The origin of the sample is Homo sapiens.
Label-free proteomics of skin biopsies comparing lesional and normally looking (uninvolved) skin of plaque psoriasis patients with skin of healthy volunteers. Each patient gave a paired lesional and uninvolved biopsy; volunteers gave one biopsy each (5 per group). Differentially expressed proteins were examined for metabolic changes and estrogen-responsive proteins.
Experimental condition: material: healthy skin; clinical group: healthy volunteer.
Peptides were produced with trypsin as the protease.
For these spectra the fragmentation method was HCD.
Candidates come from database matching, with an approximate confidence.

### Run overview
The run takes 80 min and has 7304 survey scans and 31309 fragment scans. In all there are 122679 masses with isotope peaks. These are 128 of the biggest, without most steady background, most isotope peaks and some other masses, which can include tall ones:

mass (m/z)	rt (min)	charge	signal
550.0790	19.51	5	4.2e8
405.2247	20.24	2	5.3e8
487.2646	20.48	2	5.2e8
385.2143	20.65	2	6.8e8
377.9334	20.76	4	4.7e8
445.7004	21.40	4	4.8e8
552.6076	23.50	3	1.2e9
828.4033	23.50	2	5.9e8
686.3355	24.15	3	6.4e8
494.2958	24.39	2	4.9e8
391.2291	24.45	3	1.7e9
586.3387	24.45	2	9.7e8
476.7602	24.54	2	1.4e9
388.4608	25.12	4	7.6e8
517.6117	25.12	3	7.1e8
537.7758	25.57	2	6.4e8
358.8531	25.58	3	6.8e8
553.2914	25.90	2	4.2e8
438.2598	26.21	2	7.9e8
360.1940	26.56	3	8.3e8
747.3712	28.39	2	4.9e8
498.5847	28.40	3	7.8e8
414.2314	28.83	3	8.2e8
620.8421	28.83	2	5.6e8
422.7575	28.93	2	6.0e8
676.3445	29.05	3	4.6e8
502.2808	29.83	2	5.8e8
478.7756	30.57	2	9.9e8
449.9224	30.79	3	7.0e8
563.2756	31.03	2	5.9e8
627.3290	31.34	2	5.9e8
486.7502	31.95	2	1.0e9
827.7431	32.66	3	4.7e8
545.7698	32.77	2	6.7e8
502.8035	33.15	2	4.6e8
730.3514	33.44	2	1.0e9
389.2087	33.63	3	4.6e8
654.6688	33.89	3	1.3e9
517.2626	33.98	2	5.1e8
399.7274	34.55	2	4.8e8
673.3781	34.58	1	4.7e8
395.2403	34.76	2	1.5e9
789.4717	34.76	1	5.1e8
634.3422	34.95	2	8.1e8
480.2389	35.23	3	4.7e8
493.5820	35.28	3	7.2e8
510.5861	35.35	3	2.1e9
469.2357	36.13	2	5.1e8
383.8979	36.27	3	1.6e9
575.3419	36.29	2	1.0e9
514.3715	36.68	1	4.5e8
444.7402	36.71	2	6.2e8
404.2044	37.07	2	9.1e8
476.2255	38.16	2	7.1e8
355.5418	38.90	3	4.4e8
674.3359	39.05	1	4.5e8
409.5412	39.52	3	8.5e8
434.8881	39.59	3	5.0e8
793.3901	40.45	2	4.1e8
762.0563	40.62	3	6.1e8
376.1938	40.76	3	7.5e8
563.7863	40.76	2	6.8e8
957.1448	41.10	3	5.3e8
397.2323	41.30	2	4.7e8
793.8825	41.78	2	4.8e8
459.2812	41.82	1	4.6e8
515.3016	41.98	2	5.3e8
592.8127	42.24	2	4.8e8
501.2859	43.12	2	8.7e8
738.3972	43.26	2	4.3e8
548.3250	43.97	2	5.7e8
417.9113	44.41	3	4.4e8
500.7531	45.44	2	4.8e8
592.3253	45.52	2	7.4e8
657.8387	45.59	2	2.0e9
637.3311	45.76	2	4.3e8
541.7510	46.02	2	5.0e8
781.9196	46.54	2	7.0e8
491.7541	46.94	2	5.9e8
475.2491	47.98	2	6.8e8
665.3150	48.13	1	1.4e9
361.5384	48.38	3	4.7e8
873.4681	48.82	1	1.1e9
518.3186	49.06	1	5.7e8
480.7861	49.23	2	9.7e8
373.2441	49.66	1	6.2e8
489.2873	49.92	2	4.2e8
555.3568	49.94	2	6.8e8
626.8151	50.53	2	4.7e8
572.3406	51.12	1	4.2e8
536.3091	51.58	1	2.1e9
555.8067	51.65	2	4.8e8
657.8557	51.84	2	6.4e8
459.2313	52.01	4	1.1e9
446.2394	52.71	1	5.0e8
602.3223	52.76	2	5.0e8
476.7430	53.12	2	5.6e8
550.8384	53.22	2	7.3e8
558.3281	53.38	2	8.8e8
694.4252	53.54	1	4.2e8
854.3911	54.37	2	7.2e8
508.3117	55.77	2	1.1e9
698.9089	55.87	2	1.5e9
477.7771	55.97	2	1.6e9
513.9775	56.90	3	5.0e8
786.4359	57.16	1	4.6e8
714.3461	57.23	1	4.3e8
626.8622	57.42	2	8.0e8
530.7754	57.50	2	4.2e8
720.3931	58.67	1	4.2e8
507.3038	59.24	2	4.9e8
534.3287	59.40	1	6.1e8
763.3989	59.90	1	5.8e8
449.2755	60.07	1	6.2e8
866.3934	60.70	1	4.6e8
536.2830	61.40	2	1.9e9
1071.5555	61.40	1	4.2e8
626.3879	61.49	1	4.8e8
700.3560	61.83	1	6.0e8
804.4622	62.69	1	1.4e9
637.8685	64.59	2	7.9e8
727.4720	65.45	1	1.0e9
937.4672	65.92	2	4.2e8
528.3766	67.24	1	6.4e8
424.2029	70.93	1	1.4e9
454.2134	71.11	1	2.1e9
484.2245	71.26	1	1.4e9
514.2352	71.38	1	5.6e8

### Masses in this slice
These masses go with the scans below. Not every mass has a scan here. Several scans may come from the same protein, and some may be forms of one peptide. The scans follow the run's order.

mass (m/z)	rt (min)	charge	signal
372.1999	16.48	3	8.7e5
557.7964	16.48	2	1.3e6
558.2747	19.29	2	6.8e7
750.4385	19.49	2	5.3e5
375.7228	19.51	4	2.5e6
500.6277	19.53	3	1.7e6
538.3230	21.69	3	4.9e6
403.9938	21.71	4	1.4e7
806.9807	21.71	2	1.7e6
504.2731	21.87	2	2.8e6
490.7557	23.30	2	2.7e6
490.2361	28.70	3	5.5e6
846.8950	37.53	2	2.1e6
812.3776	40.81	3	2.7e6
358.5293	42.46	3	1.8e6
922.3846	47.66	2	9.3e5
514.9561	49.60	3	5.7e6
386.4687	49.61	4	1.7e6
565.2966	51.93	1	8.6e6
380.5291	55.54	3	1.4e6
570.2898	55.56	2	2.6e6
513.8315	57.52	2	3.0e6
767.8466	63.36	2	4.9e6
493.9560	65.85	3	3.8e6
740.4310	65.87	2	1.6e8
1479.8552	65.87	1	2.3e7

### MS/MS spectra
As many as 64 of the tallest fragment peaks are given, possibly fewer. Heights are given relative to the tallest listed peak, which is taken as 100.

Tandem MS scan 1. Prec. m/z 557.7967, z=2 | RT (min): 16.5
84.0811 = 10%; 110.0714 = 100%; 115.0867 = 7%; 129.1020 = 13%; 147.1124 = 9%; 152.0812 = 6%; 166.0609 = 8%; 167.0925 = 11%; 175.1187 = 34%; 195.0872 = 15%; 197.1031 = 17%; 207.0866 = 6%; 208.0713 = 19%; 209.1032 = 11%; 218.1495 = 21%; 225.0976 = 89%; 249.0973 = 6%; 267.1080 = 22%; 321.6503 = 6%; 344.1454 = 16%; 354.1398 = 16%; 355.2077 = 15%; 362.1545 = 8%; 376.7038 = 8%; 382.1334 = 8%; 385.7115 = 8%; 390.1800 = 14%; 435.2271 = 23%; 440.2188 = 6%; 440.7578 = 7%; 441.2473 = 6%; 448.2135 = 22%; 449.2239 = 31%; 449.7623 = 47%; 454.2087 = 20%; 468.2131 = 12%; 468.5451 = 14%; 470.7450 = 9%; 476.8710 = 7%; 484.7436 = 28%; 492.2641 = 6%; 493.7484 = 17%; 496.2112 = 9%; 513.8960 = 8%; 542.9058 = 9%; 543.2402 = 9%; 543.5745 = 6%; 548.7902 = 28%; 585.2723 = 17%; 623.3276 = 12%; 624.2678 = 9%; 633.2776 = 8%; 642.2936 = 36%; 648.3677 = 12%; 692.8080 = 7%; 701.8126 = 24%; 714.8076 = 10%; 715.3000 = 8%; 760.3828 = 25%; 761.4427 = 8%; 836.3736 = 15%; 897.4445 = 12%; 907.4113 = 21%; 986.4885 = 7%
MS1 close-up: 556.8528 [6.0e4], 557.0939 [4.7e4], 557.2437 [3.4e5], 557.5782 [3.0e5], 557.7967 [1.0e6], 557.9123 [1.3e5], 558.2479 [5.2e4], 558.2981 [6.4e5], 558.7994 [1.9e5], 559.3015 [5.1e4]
Rank 1: TDHIRHHAK
Posterior probability: 99%
Protein: S-formylglutathione hydrolase (ESD, P10768)
Matched peaks:
ion	m/z
imm. H	110.0714
y7^2	449.7623
b7^2	449.2239
b8^2	484.7436
prec-H2O^2	548.7902
b6	760.3828
y2	218.1495
b3	354.1398
y3	355.2077
y1-H2O	129.1020
b7	897.4445
y5	648.3677
b5	623.3276
imm. K-NH3	84.0811
y1	147.1124
y7-NH3^2	441.2473
y4	492.2641
b7-H2O^2	440.2188

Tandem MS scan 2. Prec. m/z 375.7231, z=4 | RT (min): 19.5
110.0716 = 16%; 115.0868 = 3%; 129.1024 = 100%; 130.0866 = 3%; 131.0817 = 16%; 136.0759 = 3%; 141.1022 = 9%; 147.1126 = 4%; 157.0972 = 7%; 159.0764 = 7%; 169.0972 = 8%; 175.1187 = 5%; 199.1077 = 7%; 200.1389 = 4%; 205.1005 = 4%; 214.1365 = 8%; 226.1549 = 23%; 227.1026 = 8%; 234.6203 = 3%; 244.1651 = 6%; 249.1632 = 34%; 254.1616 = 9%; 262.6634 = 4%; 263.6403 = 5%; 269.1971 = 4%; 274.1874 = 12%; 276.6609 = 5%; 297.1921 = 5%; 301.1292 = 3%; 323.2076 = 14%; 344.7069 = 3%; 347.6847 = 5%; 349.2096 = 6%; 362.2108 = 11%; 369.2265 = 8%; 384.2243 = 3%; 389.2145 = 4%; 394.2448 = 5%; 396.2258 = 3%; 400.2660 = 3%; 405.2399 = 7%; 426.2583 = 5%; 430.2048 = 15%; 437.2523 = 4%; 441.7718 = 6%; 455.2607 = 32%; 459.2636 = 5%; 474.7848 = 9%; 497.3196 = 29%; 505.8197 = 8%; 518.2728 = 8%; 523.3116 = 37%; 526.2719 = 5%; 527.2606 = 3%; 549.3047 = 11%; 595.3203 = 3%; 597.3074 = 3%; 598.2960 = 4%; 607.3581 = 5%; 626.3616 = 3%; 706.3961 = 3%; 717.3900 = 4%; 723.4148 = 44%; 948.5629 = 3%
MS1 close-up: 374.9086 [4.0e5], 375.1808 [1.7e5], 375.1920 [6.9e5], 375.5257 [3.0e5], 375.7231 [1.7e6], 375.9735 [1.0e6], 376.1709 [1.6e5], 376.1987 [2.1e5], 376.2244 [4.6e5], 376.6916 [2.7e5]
Rank 1: SAKPAPPKPEPKPR
Posterior probability: 99%
Protein: High mobility group nucleosome-binding domain-containing protein 3 (HMGN3, Q15651)
Matched peaks:
ion	m/z
y6	723.4148
y9^2	523.3116
y4^2	249.1632
b5	455.2607
y4	497.3196
internal KP	226.1549
a2	131.0817
internal PPK	323.2076
y6^2	362.2108
internal PPKPE	549.3047
internal PA-CO	141.1022
y2-H2O	254.1616
y8^2	474.7848
internal PE	227.1026
internal PA	169.0972
y11^3	405.2399
internal PE-CO	199.1077
b2	159.0764
y9^3	349.2096
b6^2	276.6609
internal AKP	297.1921
y1	175.1187
internal KPAP	394.2448
y11^2	607.3581
y7^2	426.2583
b5-H2O	437.2523
internal AK	200.1389
y8	948.5629
b4	384.2243
y3	400.2660
y5	626.3616

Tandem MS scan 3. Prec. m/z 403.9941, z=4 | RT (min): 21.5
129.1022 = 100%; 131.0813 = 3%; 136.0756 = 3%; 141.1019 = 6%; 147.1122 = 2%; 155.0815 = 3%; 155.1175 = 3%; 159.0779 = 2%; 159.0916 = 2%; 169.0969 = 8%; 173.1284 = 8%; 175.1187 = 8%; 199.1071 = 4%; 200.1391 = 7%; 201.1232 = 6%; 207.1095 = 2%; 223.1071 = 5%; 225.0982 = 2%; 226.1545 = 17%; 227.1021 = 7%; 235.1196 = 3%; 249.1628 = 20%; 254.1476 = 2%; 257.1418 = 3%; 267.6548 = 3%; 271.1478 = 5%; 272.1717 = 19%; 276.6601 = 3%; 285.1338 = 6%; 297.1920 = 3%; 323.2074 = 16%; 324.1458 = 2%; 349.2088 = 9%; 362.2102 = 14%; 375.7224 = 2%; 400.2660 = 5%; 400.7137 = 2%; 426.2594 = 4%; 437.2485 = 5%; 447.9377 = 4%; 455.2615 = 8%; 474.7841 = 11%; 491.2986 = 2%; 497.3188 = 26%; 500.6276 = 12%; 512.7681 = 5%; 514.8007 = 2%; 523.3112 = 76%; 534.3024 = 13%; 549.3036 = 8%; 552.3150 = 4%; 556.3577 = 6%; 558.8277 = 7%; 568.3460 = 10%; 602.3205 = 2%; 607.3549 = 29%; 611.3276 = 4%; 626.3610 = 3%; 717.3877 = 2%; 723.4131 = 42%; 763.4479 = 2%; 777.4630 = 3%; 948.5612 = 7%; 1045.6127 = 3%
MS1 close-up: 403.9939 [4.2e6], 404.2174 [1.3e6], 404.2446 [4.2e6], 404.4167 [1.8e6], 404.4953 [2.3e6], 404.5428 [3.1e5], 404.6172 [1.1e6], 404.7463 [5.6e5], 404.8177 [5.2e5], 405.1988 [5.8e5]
Rank 1: LSAKPAPPKPEPRPK
Posterior probability: 65%
Close rivals: LSAKPAPPKPEPKPR 20%
The fragments do not clearly separate these candidates.
Matched peaks (top candidate):
ion	m/z
y1-H2O	129.1022
y9^2	523.3112
y6	723.4131
b12^2	607.3549
y4	497.3188
y4^2	249.1628
y2-H2O	226.1545
internal PPK	323.2074
y6^2	362.2102
y14^3	500.6276
y8^2	474.7841
b6	568.3460
y9^3	349.2088
internal PA	169.0969
a2	173.1284
internal PPKPE	549.3036
internal PE	227.1021
y8	948.5612
b11^2	558.8277
internal AK	200.1391
internal PA-CO	141.1019
b2	201.1232
y3	400.2660
y7^2	426.2594
internal PE-CO	199.1071
y12^3	447.9377
internal SA-CO	131.0813
y9	1045.6127
y5	626.3610
internal AKP	297.1920
y14^4	375.7224
internal SA	159.0779
y9-NH3^2	514.8007
internal PAPPK	491.2986
b3-H2O	254.1476
y1	147.1122

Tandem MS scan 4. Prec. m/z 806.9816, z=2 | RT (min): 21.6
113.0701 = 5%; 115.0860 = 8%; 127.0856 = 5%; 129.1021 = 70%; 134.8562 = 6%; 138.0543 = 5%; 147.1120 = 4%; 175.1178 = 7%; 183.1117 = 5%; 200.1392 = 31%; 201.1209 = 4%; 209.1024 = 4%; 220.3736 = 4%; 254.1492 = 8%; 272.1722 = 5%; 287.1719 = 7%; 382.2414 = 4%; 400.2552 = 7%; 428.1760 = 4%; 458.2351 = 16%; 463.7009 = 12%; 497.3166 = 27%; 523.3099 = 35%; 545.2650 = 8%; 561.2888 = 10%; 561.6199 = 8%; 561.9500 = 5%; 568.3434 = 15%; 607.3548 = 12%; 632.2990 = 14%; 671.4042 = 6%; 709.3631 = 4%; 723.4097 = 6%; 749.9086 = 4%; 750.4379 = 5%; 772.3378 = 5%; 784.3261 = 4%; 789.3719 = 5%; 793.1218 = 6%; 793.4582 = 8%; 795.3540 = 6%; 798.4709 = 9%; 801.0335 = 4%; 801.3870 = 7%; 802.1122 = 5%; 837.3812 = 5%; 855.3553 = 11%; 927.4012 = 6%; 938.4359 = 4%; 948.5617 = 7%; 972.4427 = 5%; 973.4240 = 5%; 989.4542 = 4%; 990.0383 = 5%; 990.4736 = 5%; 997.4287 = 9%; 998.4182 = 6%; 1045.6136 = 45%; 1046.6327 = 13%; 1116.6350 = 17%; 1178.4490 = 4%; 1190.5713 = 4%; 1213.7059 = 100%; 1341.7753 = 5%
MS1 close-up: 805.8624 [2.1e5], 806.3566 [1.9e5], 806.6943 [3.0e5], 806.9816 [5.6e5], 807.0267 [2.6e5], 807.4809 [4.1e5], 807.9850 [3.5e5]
Relative to scan 2, this peptide measures about 113.09 Da heavier. Shared peaks include scan 2's y1, y6, y8 and y9^2. Moved by the same mass: scan 2's b4 to 497.3166 (b5 here), b5 to 568.3434 (b6 here).
Rank 1: LSAKPAPPKPEPKPR
Posterior probability: 98%
Protein: High mobility group nucleosome-binding domain-containing protein 3 (HMGN3, Q15651)
Matched peaks:
ion	m/z
b12	1213.7059
y9	1045.6136
y9^2	523.3099
internal AK	200.1392
b5	497.3166
b11	1116.6350
b6	568.3434
b12^2	607.3548
prec-NH3^2	798.4709
b3-H2O	254.1492
internal SAK	287.1719
b4	400.2552
y8	948.5617
y1	175.1178
b13^2	671.4042
y6	723.4097
b2-H2O	183.1117
y14^2	750.4379
b13	1341.7753
y2	272.1722
b2	201.1209
b4-H2O	382.2414

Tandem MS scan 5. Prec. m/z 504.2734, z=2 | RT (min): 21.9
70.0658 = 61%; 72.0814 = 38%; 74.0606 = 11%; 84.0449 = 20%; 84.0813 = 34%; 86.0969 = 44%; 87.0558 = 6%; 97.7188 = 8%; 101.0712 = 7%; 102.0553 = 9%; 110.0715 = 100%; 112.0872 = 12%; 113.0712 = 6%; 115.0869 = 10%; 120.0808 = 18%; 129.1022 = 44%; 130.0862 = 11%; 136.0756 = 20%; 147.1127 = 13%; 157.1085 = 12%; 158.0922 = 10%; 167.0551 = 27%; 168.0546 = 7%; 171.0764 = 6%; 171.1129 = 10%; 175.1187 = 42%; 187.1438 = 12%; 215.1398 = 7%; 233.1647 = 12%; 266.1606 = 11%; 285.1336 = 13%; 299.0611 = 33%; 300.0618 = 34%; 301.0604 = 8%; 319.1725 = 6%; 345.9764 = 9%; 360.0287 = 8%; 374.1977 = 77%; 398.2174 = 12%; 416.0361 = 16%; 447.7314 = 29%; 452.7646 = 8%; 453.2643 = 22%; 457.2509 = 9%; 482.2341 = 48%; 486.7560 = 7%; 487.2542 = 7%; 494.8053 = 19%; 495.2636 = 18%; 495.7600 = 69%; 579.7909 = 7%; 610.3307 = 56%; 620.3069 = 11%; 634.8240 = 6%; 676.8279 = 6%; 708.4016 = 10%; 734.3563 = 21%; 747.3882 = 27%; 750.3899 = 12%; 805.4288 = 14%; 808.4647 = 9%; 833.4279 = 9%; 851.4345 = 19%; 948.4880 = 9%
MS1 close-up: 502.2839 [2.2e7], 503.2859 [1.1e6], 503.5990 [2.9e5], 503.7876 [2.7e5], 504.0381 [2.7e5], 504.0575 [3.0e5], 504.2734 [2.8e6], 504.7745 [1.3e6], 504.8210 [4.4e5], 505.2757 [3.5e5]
Rank 1: RTYAGANVR
Posterior probability: 99%
Protein: Collagen alpha-5(VI) chain (COL6A5, A8TX70)
Matched peaks:
ion	m/z
prec-NH3^2	495.7600
y1	175.1187
imm. V	72.0814
b7	734.3563
imm. Y	136.0756
y8	851.4345
prec-H2O^2	495.2636
a8	805.4288
y1-H2O	157.1085
imm. R-NH3	112.0872
y7	750.3899
b6	620.3069
imm. T	74.0606
y1-NH3	158.0922
b8	833.4279
imm. N	87.0558

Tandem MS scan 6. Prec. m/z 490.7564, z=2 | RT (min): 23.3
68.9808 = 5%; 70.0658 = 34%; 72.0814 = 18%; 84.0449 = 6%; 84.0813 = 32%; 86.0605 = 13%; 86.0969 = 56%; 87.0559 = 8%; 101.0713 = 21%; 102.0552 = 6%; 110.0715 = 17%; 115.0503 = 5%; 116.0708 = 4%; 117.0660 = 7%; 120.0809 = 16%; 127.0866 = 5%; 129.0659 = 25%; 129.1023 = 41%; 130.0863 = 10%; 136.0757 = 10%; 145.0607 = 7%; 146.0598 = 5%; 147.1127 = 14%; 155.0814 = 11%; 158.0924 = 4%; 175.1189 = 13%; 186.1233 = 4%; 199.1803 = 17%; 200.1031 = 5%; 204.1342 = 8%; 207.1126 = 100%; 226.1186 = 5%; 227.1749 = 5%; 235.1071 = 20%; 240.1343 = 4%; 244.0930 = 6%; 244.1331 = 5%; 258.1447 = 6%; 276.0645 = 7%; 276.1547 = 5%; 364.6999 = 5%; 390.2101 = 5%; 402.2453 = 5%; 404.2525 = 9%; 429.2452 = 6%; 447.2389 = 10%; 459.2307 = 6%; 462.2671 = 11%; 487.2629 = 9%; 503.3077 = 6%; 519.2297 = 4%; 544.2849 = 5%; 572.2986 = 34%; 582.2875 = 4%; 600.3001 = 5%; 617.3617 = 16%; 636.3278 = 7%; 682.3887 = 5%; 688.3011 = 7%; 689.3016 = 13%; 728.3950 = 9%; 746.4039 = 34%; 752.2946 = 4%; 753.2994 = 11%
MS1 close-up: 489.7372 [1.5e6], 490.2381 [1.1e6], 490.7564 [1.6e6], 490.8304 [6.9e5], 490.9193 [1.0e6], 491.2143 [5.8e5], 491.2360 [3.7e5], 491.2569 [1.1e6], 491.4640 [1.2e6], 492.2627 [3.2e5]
Rank 1: SFENVKEK
Posterior probability: 99%
Protein: Cell division control protein 42 homolog (CDC42, P60953)
Matched peaks:
ion	m/z
a2	207.1126
y1-H2O	129.1023
y6	746.4039
imm. K-NH3	84.0813
b2	235.1071
imm. V	72.0814
imm. F	120.0809
y5	617.3617
y1	147.1127
y7^2	447.2389
y1-NH3	130.0863
y3	404.2525
y6-H2O	728.3950
imm. N	87.0559
imm. E-H2O	84.0449
y2-H2O	258.1447
imm. E	102.0552
y2	276.1547
y6-H2O^2	364.6999

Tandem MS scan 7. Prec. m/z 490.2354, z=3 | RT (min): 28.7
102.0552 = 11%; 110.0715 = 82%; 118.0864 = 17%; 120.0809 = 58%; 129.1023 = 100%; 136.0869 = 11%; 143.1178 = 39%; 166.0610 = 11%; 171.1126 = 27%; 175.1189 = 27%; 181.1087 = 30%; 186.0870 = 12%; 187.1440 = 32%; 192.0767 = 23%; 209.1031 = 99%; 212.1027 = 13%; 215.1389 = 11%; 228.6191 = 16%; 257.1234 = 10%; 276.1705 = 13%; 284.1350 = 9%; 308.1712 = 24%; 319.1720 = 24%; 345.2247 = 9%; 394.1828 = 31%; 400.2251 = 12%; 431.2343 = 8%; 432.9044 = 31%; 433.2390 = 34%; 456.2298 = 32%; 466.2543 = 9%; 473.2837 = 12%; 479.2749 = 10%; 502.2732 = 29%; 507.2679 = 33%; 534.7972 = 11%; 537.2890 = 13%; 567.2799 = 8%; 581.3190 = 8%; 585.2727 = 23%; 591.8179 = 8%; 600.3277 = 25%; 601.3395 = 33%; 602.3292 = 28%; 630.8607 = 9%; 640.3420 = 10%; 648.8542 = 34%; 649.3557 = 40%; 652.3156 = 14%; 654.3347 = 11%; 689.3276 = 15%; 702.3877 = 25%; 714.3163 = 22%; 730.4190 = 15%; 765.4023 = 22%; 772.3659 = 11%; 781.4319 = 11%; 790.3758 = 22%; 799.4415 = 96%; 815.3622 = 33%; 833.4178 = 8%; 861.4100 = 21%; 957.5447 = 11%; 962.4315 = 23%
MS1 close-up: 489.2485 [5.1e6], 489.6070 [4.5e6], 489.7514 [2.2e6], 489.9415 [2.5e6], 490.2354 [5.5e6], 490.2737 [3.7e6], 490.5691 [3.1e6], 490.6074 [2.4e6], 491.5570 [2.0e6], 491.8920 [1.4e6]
Rank 1: HANALFTEEHGSR
Posterior probability: 99%
Protein: Collagen alpha-5(VI) chain (COL6A5, A8TX70)
Matched peaks:
ion	m/z
b2	209.1031
imm. H	110.0715
imm. F	120.0809
y7	815.3622
b5	507.2679
y4	456.2298
b4	394.1828
a2	181.1087
y1	175.1189
y3	319.1720
y5	585.2727
y8	962.4315
y6	714.3163
y4^2	228.6191
imm. E	102.0552
b6	654.3347
internal ANA	257.1234
a5	479.2749
y5-H2O^2	284.1350

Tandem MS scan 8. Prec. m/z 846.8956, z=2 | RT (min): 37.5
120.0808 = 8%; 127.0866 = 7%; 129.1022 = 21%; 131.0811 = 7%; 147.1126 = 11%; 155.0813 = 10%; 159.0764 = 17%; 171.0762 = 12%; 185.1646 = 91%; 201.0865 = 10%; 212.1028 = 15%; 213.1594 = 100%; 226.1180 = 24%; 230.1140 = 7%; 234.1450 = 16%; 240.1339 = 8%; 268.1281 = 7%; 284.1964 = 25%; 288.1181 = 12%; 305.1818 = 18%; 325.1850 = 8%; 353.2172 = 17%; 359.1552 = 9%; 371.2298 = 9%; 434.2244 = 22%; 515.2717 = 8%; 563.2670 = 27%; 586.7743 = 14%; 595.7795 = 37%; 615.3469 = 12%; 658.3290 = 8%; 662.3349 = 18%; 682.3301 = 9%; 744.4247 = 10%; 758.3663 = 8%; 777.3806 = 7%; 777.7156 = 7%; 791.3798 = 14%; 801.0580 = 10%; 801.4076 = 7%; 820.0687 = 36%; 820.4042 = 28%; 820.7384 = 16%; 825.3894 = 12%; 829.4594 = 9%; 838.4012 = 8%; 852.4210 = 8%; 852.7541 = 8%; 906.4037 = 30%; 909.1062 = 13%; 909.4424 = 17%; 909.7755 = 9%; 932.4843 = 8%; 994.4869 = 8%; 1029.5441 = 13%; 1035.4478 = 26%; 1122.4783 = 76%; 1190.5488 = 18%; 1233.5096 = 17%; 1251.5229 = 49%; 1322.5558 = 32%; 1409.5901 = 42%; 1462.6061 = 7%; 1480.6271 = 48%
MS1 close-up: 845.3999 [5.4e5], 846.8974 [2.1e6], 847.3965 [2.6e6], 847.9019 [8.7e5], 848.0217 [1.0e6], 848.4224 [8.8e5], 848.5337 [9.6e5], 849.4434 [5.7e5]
Rank 1: VLASAESEDEVEEASK
Posterior probability: 99%
Protein: Collagen alpha-5(VI) chain (COL6A5, A8TX70)
Matched peaks:
ion	m/z
b2	213.1594
a2	185.1646
y10	1122.4783
y11	1251.5229
y14	1480.6271
y13	1409.5901
y12	1322.5558
y8	906.4037
y5	563.2670
y9	1035.4478
b3	284.1964
y4	434.2244
y1-H2O	129.1022
y6	662.3349
y3	305.1818
internal AS	159.0764
y11-H2O	1233.5096
b4-H2O	353.2172
y2	234.1450
internal ASA-H2O	212.1028
y7	791.3798
internal SAE	288.1181
y1	147.1126
internal AE	201.0865
internal ASAE	359.1552
b4	371.2298
internal AS-CO	131.0811
internal ASA	230.1140
y14-H2O	1462.6061

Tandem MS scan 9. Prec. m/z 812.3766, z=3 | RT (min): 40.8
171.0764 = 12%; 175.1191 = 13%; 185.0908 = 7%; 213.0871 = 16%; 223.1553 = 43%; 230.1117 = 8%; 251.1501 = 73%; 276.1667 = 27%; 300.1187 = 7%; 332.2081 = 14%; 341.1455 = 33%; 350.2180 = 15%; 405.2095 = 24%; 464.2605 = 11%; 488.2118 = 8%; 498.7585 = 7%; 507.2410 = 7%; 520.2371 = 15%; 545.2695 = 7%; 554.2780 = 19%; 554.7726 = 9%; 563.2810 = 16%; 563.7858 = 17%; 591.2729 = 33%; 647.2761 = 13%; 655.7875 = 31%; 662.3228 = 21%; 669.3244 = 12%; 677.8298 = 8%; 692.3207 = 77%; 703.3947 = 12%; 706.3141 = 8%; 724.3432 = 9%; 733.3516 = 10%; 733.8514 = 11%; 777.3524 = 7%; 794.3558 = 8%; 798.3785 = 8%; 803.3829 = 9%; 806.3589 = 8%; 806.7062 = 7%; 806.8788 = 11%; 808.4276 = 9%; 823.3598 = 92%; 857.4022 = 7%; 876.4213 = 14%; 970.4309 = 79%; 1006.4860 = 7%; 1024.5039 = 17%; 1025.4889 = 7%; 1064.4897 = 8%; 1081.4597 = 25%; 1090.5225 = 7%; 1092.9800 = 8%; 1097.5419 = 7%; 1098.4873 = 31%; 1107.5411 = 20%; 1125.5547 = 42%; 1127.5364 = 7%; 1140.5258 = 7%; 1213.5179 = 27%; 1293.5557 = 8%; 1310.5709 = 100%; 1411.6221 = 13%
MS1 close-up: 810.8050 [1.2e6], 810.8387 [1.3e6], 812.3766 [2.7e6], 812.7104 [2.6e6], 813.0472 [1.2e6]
Rank 1: HLVNKESSETPDQFMTADETR
Posterior probability: 99%
Protein: CD44 antigen (CD44, P16070)
Matched peaks:
ion	m/z
y11	1310.5709
y7	823.3598
y8	970.4309
y6	692.3207
b2	251.1501
a2	223.1553
b10	1125.5547
y5	591.2729
internal PDQ	341.1455
y11^2	655.7875
y9	1098.4873
y2	276.1667
y10	1213.5179
y9-NH3	1081.4597
y3	405.2095
b10-H2O	1107.5411
b10-H2O^2	554.2780
b10^2 13C	563.7858
b9	1024.5039
b10^2	563.2810
internal PD	213.0871
b3	350.2180
y4	520.2371
b3-H2O	332.2081
y12	1411.6221
y11-NH3^2	647.2761
y1	175.1191
b12^2	669.3244
b6-H2O	703.3947
b14^2	806.8788
b13^2 13C	733.8514
b4	464.2605
b13^2	733.3516
b7	808.4276
b10-NH3^2	554.7726
b13-H2O^2	724.3432
y12^2	706.3141
y11-NH3	1293.5557
y19^2	1092.9800
b14-NH3^2	798.3785
internal PDQF	488.2118
prec-NH3^3	806.7062
y20-H2O^2	1140.5258
b9-H2O	1006.4860
internal PD-CO	185.0908

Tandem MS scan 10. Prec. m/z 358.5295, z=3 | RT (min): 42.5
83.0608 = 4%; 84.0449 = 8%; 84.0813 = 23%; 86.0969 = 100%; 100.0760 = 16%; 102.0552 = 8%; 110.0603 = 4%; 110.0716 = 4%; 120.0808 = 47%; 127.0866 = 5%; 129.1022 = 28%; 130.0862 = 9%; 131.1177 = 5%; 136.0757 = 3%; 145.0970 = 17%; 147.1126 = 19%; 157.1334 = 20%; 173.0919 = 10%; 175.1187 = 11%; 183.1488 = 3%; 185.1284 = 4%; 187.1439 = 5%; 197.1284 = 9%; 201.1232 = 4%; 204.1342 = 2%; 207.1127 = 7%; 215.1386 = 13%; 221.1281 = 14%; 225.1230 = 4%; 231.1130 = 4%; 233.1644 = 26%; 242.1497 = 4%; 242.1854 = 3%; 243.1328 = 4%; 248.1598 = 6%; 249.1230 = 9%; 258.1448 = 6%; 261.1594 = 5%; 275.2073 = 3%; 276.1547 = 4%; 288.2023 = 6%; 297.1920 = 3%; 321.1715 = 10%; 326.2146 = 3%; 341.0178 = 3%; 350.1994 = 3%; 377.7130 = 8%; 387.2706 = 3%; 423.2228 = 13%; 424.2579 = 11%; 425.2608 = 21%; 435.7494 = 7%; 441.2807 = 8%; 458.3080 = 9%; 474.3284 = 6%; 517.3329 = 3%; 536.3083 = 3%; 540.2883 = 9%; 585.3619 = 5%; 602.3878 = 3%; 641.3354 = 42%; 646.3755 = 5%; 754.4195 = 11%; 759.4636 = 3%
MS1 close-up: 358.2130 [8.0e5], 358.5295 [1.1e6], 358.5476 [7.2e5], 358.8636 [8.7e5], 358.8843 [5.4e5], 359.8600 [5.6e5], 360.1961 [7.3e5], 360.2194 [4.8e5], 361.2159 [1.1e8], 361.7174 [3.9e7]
Rank 1: ATFITDHIR
Posterior probability: 99%
Protein: S-formylglutathione hydrolase (ESD, P10768)
Matched peaks:
ion	m/z
imm. L/I	86.0969
imm. F	120.0808
y5	641.3354
internal FI-CO	233.1644
y3	425.2608
a2	145.0970
internal TF-CO	221.1281
internal IT	215.1386
y6	754.4195
y1	175.1187
b2	173.0919
y5^2	321.1715
y4	540.2883
internal TF	249.1230
internal IT-H2O	197.1284
y6^2	377.7130
y2	288.2023
internal FI	261.1594
internal IT-CO	187.1439
imm. H	110.0716
internal TF-H2O	231.1130

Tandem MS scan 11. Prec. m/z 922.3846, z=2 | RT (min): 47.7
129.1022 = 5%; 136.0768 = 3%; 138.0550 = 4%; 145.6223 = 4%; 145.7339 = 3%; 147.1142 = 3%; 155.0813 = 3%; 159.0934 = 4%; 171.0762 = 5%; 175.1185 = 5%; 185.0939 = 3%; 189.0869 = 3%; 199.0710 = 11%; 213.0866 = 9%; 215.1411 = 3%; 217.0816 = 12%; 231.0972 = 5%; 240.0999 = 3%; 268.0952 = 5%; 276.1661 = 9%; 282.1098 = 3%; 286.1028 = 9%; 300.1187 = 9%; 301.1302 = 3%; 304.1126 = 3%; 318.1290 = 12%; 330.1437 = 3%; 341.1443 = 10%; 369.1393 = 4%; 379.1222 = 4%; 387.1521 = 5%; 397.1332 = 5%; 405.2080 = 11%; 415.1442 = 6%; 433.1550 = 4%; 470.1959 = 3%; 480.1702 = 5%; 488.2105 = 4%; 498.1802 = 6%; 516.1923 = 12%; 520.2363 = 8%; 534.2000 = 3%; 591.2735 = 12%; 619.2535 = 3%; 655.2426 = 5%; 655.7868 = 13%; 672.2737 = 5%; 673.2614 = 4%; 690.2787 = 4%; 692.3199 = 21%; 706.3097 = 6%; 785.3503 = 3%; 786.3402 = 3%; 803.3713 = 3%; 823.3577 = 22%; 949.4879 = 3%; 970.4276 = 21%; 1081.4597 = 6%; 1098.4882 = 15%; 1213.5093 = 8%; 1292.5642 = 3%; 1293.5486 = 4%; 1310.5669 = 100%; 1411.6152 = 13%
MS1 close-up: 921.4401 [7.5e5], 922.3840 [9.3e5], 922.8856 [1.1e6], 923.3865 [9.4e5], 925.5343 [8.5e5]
Relative to scan 9, the neutral mass is about 591.35 Da lighter. The peaks in common include scan 9's y7, y8, y9, y10, y11, y11^2, y12 and y12^2. Shifted by that mass: scan 9's b9 to 433.1550 (b4 here), b10 to 534.2000 (b5 here).
Rank 1: ESSETPDQFMTADETR
Posterior probability: 99%
Protein: CD44 antigen (CD44, P16070)
Matched peaks:
ion	m/z
y11	1310.5669
y7	823.3577
y6	692.3199
y8	970.4276
y9	1098.4882
y12	1411.6152
y11^2	655.7868
b5-H2O	516.1923
b2	217.0816
y5	591.2735
internal SET	318.1290
y3	405.2080
b2-H2O	199.0710
internal PDQ	341.1443
b3-H2O	286.1028
y2	276.1661
internal PD	213.0866
internal SET-H2O	300.1187
y4	520.2363
y10	1213.5093
y9-NH3	1081.4597
b4-H2O	415.1442
y12^2	706.3097
internal ET	231.0972
y1	175.1185
b4	433.1550
y11-NH3	1293.5486
internal PDQF	488.2105
b5	534.2000
b3	304.1126
a2	189.0869
y11-H2O	1292.5642
internal PDQFM	619.2535

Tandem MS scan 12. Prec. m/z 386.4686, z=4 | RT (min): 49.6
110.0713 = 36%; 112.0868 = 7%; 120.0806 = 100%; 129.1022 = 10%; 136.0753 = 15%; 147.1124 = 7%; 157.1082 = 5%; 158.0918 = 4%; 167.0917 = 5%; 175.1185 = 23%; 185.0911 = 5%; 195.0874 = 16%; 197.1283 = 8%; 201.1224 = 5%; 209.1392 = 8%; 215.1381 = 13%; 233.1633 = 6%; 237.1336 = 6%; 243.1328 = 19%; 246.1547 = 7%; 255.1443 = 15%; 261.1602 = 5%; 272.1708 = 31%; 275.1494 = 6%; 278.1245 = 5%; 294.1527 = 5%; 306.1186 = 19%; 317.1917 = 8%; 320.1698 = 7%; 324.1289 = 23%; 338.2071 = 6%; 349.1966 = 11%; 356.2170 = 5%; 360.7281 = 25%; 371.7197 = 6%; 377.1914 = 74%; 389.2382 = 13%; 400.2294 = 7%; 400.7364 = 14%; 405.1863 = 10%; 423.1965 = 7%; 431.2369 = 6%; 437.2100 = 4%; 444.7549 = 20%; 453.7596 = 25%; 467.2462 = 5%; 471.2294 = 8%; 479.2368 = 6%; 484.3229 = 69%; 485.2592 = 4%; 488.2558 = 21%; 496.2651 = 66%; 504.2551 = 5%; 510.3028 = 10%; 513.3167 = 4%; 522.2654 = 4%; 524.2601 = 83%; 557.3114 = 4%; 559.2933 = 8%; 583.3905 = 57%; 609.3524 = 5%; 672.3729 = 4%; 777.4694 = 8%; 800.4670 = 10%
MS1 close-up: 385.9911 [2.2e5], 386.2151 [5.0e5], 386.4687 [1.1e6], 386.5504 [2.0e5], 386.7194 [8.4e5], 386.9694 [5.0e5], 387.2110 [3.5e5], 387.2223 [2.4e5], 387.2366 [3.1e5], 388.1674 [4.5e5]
Rank 1: RYGFIEGHVVIPR
Posterior probability: 99%
Protein: CD44 antigen (CD44, P16070)
Matched peaks:
ion	m/z
imm. F	120.0806
b4	524.2601
b3	377.1914
y4	484.3229
a4	496.2651
y5	583.3905
imm. H	110.0713
y2	272.1708
y6^2	360.7281
y8^2	453.7596
y1	175.1185
internal EGH	324.1289
y8-H2O^2	444.7549
internal EGH-H2O	306.1186
internal IE	243.1328
internal GH	195.0874
imm. Y	136.0753
y2-NH3	255.1443
internal IE-CO	215.1381
y7^2	389.2382
a3	349.1966
y9^2	510.3028
y7	777.4694
internal HV-CO	209.1392
internal EGHV	423.1965
b2	320.1698
imm. R-NH3	112.0868
internal FI-CO	233.1633
internal HV	237.1336
internal GHV	294.1527
internal GH-CO	167.0917
y1-H2O	157.1082
internal FI	261.1602
internal IEGH	437.2100
y1-NH3	158.0918

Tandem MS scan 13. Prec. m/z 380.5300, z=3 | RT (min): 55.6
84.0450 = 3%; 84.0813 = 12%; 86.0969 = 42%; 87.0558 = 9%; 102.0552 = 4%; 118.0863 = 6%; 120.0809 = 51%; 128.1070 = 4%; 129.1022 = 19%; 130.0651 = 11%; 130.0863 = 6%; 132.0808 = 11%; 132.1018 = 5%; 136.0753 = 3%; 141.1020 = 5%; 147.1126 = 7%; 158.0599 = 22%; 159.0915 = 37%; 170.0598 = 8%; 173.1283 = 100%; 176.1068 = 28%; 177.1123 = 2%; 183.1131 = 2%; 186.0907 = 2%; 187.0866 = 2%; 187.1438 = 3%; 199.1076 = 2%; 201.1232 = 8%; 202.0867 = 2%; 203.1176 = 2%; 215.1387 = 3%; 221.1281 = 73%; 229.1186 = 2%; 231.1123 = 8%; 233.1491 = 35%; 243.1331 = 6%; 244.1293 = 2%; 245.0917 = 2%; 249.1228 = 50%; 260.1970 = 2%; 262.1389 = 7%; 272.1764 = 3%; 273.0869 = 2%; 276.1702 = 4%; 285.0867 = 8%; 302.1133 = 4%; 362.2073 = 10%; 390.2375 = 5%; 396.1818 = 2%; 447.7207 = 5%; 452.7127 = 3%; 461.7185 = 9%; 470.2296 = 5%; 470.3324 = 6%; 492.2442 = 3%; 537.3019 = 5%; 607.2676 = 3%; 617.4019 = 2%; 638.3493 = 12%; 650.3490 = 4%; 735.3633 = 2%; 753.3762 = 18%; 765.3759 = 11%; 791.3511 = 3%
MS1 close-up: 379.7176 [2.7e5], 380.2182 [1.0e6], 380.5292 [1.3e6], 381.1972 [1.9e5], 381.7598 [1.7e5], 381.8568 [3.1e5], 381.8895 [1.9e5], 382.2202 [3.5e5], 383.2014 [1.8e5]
Rank 1: SLWDTFKDK
Posterior probability: 99%
Protein: Collagen alpha-5(VI) chain (COL6A5, A8TX70)
Matched peaks:
ion	m/z
a2	173.1283
internal TF-CO	221.1281
imm. F	120.0809
internal TF	249.1228
imm. L/I	86.0969
imm. W	159.0915
y1-H2O	129.1022
y6	753.3762
y5	638.3493
imm. K-NH3	84.0813
y7-NH3^2	461.7185
b2	201.1232
internal TF-H2O	231.1123
y1	147.1126
y2	262.1389
y1-NH3	130.0863
y4	537.3019
y3	390.2375
y7^2	470.2296
internal WD	302.1133
internal FK	276.1702
internal DTFK	492.2442
y6-H2O	735.3633
b2-H2O	183.1131
y2-H2O	244.1293

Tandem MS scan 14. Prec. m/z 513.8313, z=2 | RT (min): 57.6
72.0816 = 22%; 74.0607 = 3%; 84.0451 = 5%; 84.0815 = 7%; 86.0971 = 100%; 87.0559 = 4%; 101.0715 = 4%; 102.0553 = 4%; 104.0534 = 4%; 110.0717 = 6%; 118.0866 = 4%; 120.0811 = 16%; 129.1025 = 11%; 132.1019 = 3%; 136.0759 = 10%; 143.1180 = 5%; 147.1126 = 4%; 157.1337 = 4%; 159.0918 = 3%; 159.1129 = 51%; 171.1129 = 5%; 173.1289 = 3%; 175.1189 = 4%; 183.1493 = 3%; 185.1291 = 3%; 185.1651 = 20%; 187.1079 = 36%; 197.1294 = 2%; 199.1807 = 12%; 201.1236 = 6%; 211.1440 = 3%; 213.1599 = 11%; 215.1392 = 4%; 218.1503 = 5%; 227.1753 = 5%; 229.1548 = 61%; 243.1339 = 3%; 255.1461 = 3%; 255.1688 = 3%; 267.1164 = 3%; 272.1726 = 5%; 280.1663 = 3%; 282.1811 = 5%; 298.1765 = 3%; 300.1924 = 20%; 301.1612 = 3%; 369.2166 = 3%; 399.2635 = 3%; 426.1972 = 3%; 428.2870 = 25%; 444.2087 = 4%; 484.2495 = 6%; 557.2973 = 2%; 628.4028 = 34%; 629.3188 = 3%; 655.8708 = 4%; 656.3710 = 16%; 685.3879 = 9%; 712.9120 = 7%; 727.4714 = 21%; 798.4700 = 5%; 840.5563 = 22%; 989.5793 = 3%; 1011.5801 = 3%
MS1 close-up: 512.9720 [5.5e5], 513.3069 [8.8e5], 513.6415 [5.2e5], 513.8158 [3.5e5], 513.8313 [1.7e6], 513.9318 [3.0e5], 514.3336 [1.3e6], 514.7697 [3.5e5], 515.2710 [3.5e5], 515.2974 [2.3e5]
Rank 1: SVLVLSPLAK
Posterior probability: 99%
Protein: Liver carboxylesterase 1 (CES1, P23141) (or a close relative)
Matched peaks:
ion	m/z
imm. L/I	86.0971
a2	159.1129
b2	187.1079
y6	628.4028
y4	428.2870
imm. V	72.0816
y8	840.5563
y7	727.4714
internal VL-CO	185.1651
b3	300.1924
internal VL	213.1599
y1-H2O	129.1025
imm. K-NH3	84.0815
y2-NH3	201.1236
y2	218.1503
b3-H2O	282.1811
internal LA-CO	157.1337
y1	147.1126
internal PL	211.1440
internal LSP	298.1765
internal PL-CO	183.1493
internal LA	185.1291
internal SPLA	369.2166
internal LSP-H2O	280.1663
b4	399.2635

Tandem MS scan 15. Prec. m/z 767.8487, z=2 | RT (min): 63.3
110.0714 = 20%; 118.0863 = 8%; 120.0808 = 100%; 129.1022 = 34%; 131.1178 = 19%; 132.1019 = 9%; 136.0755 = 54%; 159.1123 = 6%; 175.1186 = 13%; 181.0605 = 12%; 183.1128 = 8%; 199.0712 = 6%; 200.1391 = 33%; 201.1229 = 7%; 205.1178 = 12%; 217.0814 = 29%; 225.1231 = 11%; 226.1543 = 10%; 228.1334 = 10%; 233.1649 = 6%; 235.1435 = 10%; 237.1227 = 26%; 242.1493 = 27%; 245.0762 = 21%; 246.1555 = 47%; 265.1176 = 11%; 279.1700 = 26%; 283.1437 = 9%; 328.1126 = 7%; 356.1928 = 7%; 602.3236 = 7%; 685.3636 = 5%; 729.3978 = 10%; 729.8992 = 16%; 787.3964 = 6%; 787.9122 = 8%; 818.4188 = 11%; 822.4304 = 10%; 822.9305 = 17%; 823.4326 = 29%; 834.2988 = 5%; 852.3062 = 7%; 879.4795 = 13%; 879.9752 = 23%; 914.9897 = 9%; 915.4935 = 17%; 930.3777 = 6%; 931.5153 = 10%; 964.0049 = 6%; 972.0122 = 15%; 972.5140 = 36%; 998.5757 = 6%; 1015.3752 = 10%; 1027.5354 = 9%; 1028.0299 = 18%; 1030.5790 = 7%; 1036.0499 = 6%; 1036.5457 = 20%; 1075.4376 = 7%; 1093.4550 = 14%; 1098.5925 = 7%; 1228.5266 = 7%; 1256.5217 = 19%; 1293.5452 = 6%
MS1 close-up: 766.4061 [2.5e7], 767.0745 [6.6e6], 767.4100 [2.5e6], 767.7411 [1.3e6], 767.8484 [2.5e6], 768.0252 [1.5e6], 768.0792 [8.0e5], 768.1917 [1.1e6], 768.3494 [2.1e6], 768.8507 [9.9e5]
Rank 1: LQEGYDHSYYFI
Posterior probability: 75%
Protein: S-formylglutathione hydrolase (ESD, P10768), if the peptide is right
Matched peaks:
ion	m/z
imm. F	120.0808
imm. Y	136.0755
b2	242.1493
y2	279.1700
imm. H	110.0714
b10	1256.5217
b9	1093.4550
b2-NH3	225.1231
y1	132.1019
b9-H2O	1075.4376
a10	1228.5266
y10	1293.5452

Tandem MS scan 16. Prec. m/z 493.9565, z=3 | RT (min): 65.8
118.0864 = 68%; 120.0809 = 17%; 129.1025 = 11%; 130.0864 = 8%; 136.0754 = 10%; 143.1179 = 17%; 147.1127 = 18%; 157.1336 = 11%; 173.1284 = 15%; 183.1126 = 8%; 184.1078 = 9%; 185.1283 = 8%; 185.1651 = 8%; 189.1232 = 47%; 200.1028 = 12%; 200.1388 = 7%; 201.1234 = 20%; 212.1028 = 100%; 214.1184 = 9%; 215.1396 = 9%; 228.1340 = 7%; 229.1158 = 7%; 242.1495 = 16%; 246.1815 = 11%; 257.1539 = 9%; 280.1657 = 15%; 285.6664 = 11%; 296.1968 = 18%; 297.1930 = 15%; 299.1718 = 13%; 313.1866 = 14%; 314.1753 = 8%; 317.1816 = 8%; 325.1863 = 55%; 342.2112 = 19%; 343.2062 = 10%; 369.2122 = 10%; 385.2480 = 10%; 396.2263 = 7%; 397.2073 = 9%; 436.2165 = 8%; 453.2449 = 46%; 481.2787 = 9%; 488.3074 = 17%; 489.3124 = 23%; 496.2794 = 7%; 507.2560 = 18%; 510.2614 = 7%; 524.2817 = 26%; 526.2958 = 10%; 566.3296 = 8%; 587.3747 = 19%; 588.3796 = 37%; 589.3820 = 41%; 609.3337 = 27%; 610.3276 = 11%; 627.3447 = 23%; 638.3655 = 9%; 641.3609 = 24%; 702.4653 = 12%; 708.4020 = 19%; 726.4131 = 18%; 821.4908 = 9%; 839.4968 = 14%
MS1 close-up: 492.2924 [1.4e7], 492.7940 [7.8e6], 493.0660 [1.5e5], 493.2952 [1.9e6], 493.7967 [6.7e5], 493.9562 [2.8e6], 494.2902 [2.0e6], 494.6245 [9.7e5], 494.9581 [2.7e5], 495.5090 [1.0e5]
Rank 1: VTIAQGGVLPNIQAV
Posterior probability: 99%
Protein: Histone H2A type 1-C (H2AC6, Q93077) (or a close relative)
Matched peaks:
ion	m/z
y1	118.0864
internal LPN	325.1863
y2	189.1232
internal PNIQ	453.2449
b7-H2O	609.3337
internal PNIQA	524.2817
y6	641.3609
b7	627.3447
b2	201.1234
b8-H2O	708.4020
b8	726.4131
b3-H2O	296.1968
a2	173.1284
internal IAQ	313.1866
b9	839.4968
y3-H2O	299.1718
b4	385.2480
b9-H2O	821.4908
internal GGV	214.1184
y3	317.1816
b2-H2O	183.1126
b5-NH3	496.2794

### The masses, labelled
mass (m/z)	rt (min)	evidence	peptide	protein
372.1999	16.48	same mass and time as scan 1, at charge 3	TDHIRHHAK	ESD
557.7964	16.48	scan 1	TDHIRHHAK	ESD
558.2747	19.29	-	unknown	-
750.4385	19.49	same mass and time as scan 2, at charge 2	SAKPAPPKPEPKPR	HMGN3
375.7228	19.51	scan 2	SAKPAPPKPEPKPR	HMGN3
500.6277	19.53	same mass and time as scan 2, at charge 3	SAKPAPPKPEPKPR	HMGN3
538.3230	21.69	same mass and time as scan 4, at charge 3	LSAKPAPPKPEPKPR	HMGN3
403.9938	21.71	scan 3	LSAKPAPPKPEPRPK (uncertain)	-
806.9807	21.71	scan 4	LSAKPAPPKPEPKPR	HMGN3
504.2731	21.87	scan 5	RTYAGANVR	COL6A5
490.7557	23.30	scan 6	SFENVKEK	CDC42
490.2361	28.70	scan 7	HANALFTEEHGSR	COL6A5
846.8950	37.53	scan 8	VLASAESEDEVEEASK	COL6A5
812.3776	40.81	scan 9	HLVNKESSETPDQFMTADETR	CD44
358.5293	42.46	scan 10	ATFITDHIR	ESD
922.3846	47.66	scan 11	ESSETPDQFMTADETR	CD44
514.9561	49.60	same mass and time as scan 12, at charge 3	RYGFIEGHVVIPR	CD44
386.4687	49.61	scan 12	RYGFIEGHVVIPR	CD44
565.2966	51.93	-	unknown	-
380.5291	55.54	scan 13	SLWDTFKDK	COL6A5
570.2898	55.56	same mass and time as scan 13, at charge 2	SLWDTFKDK	COL6A5
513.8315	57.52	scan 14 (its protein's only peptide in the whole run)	SVLVLSPLAK	CES1 (or a close relative) (rests on one peptide)
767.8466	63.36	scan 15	LQEGYDHSYYFI (uncertain)	ESD, if the peptide is right
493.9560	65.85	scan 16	VTIAQGGVLPNIQAV	H2AC6 (or a close relative)
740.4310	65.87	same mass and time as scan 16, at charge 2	VTIAQGGVLPNIQAV	H2AC6 (or a close relative)
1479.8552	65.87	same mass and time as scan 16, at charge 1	VTIAQGGVLPNIQAV	H2AC6 (or a close relative)

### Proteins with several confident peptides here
- Scans 1 and 10: 2 peptides of S-formylglutathione hydrolase (ESD, P10768). These scans cover residues 266-278 of its 282 residues. Scan 15 may belong here too.
- Scans 2 and 4: 2 peptides of High mobility group nucleosome-binding domain-containing protein 3 (HMGN3, Q15651). These scans cover residues 30-44 of its 99 residues.
- Scans 5, 7, 8 and 13: 4 peptides of Collagen alpha-5(VI) chain (COL6A5, A8TX70). These scans cover residues 140-155, 899-911, 1289-1297 and 1857-1865 of its 2615 residues.
- Scans 9, 11 and 12: 3 peptides of CD44 antigen (CD44, P16070). These scans cover residues 78-90 and 711-731 of its 742 residues.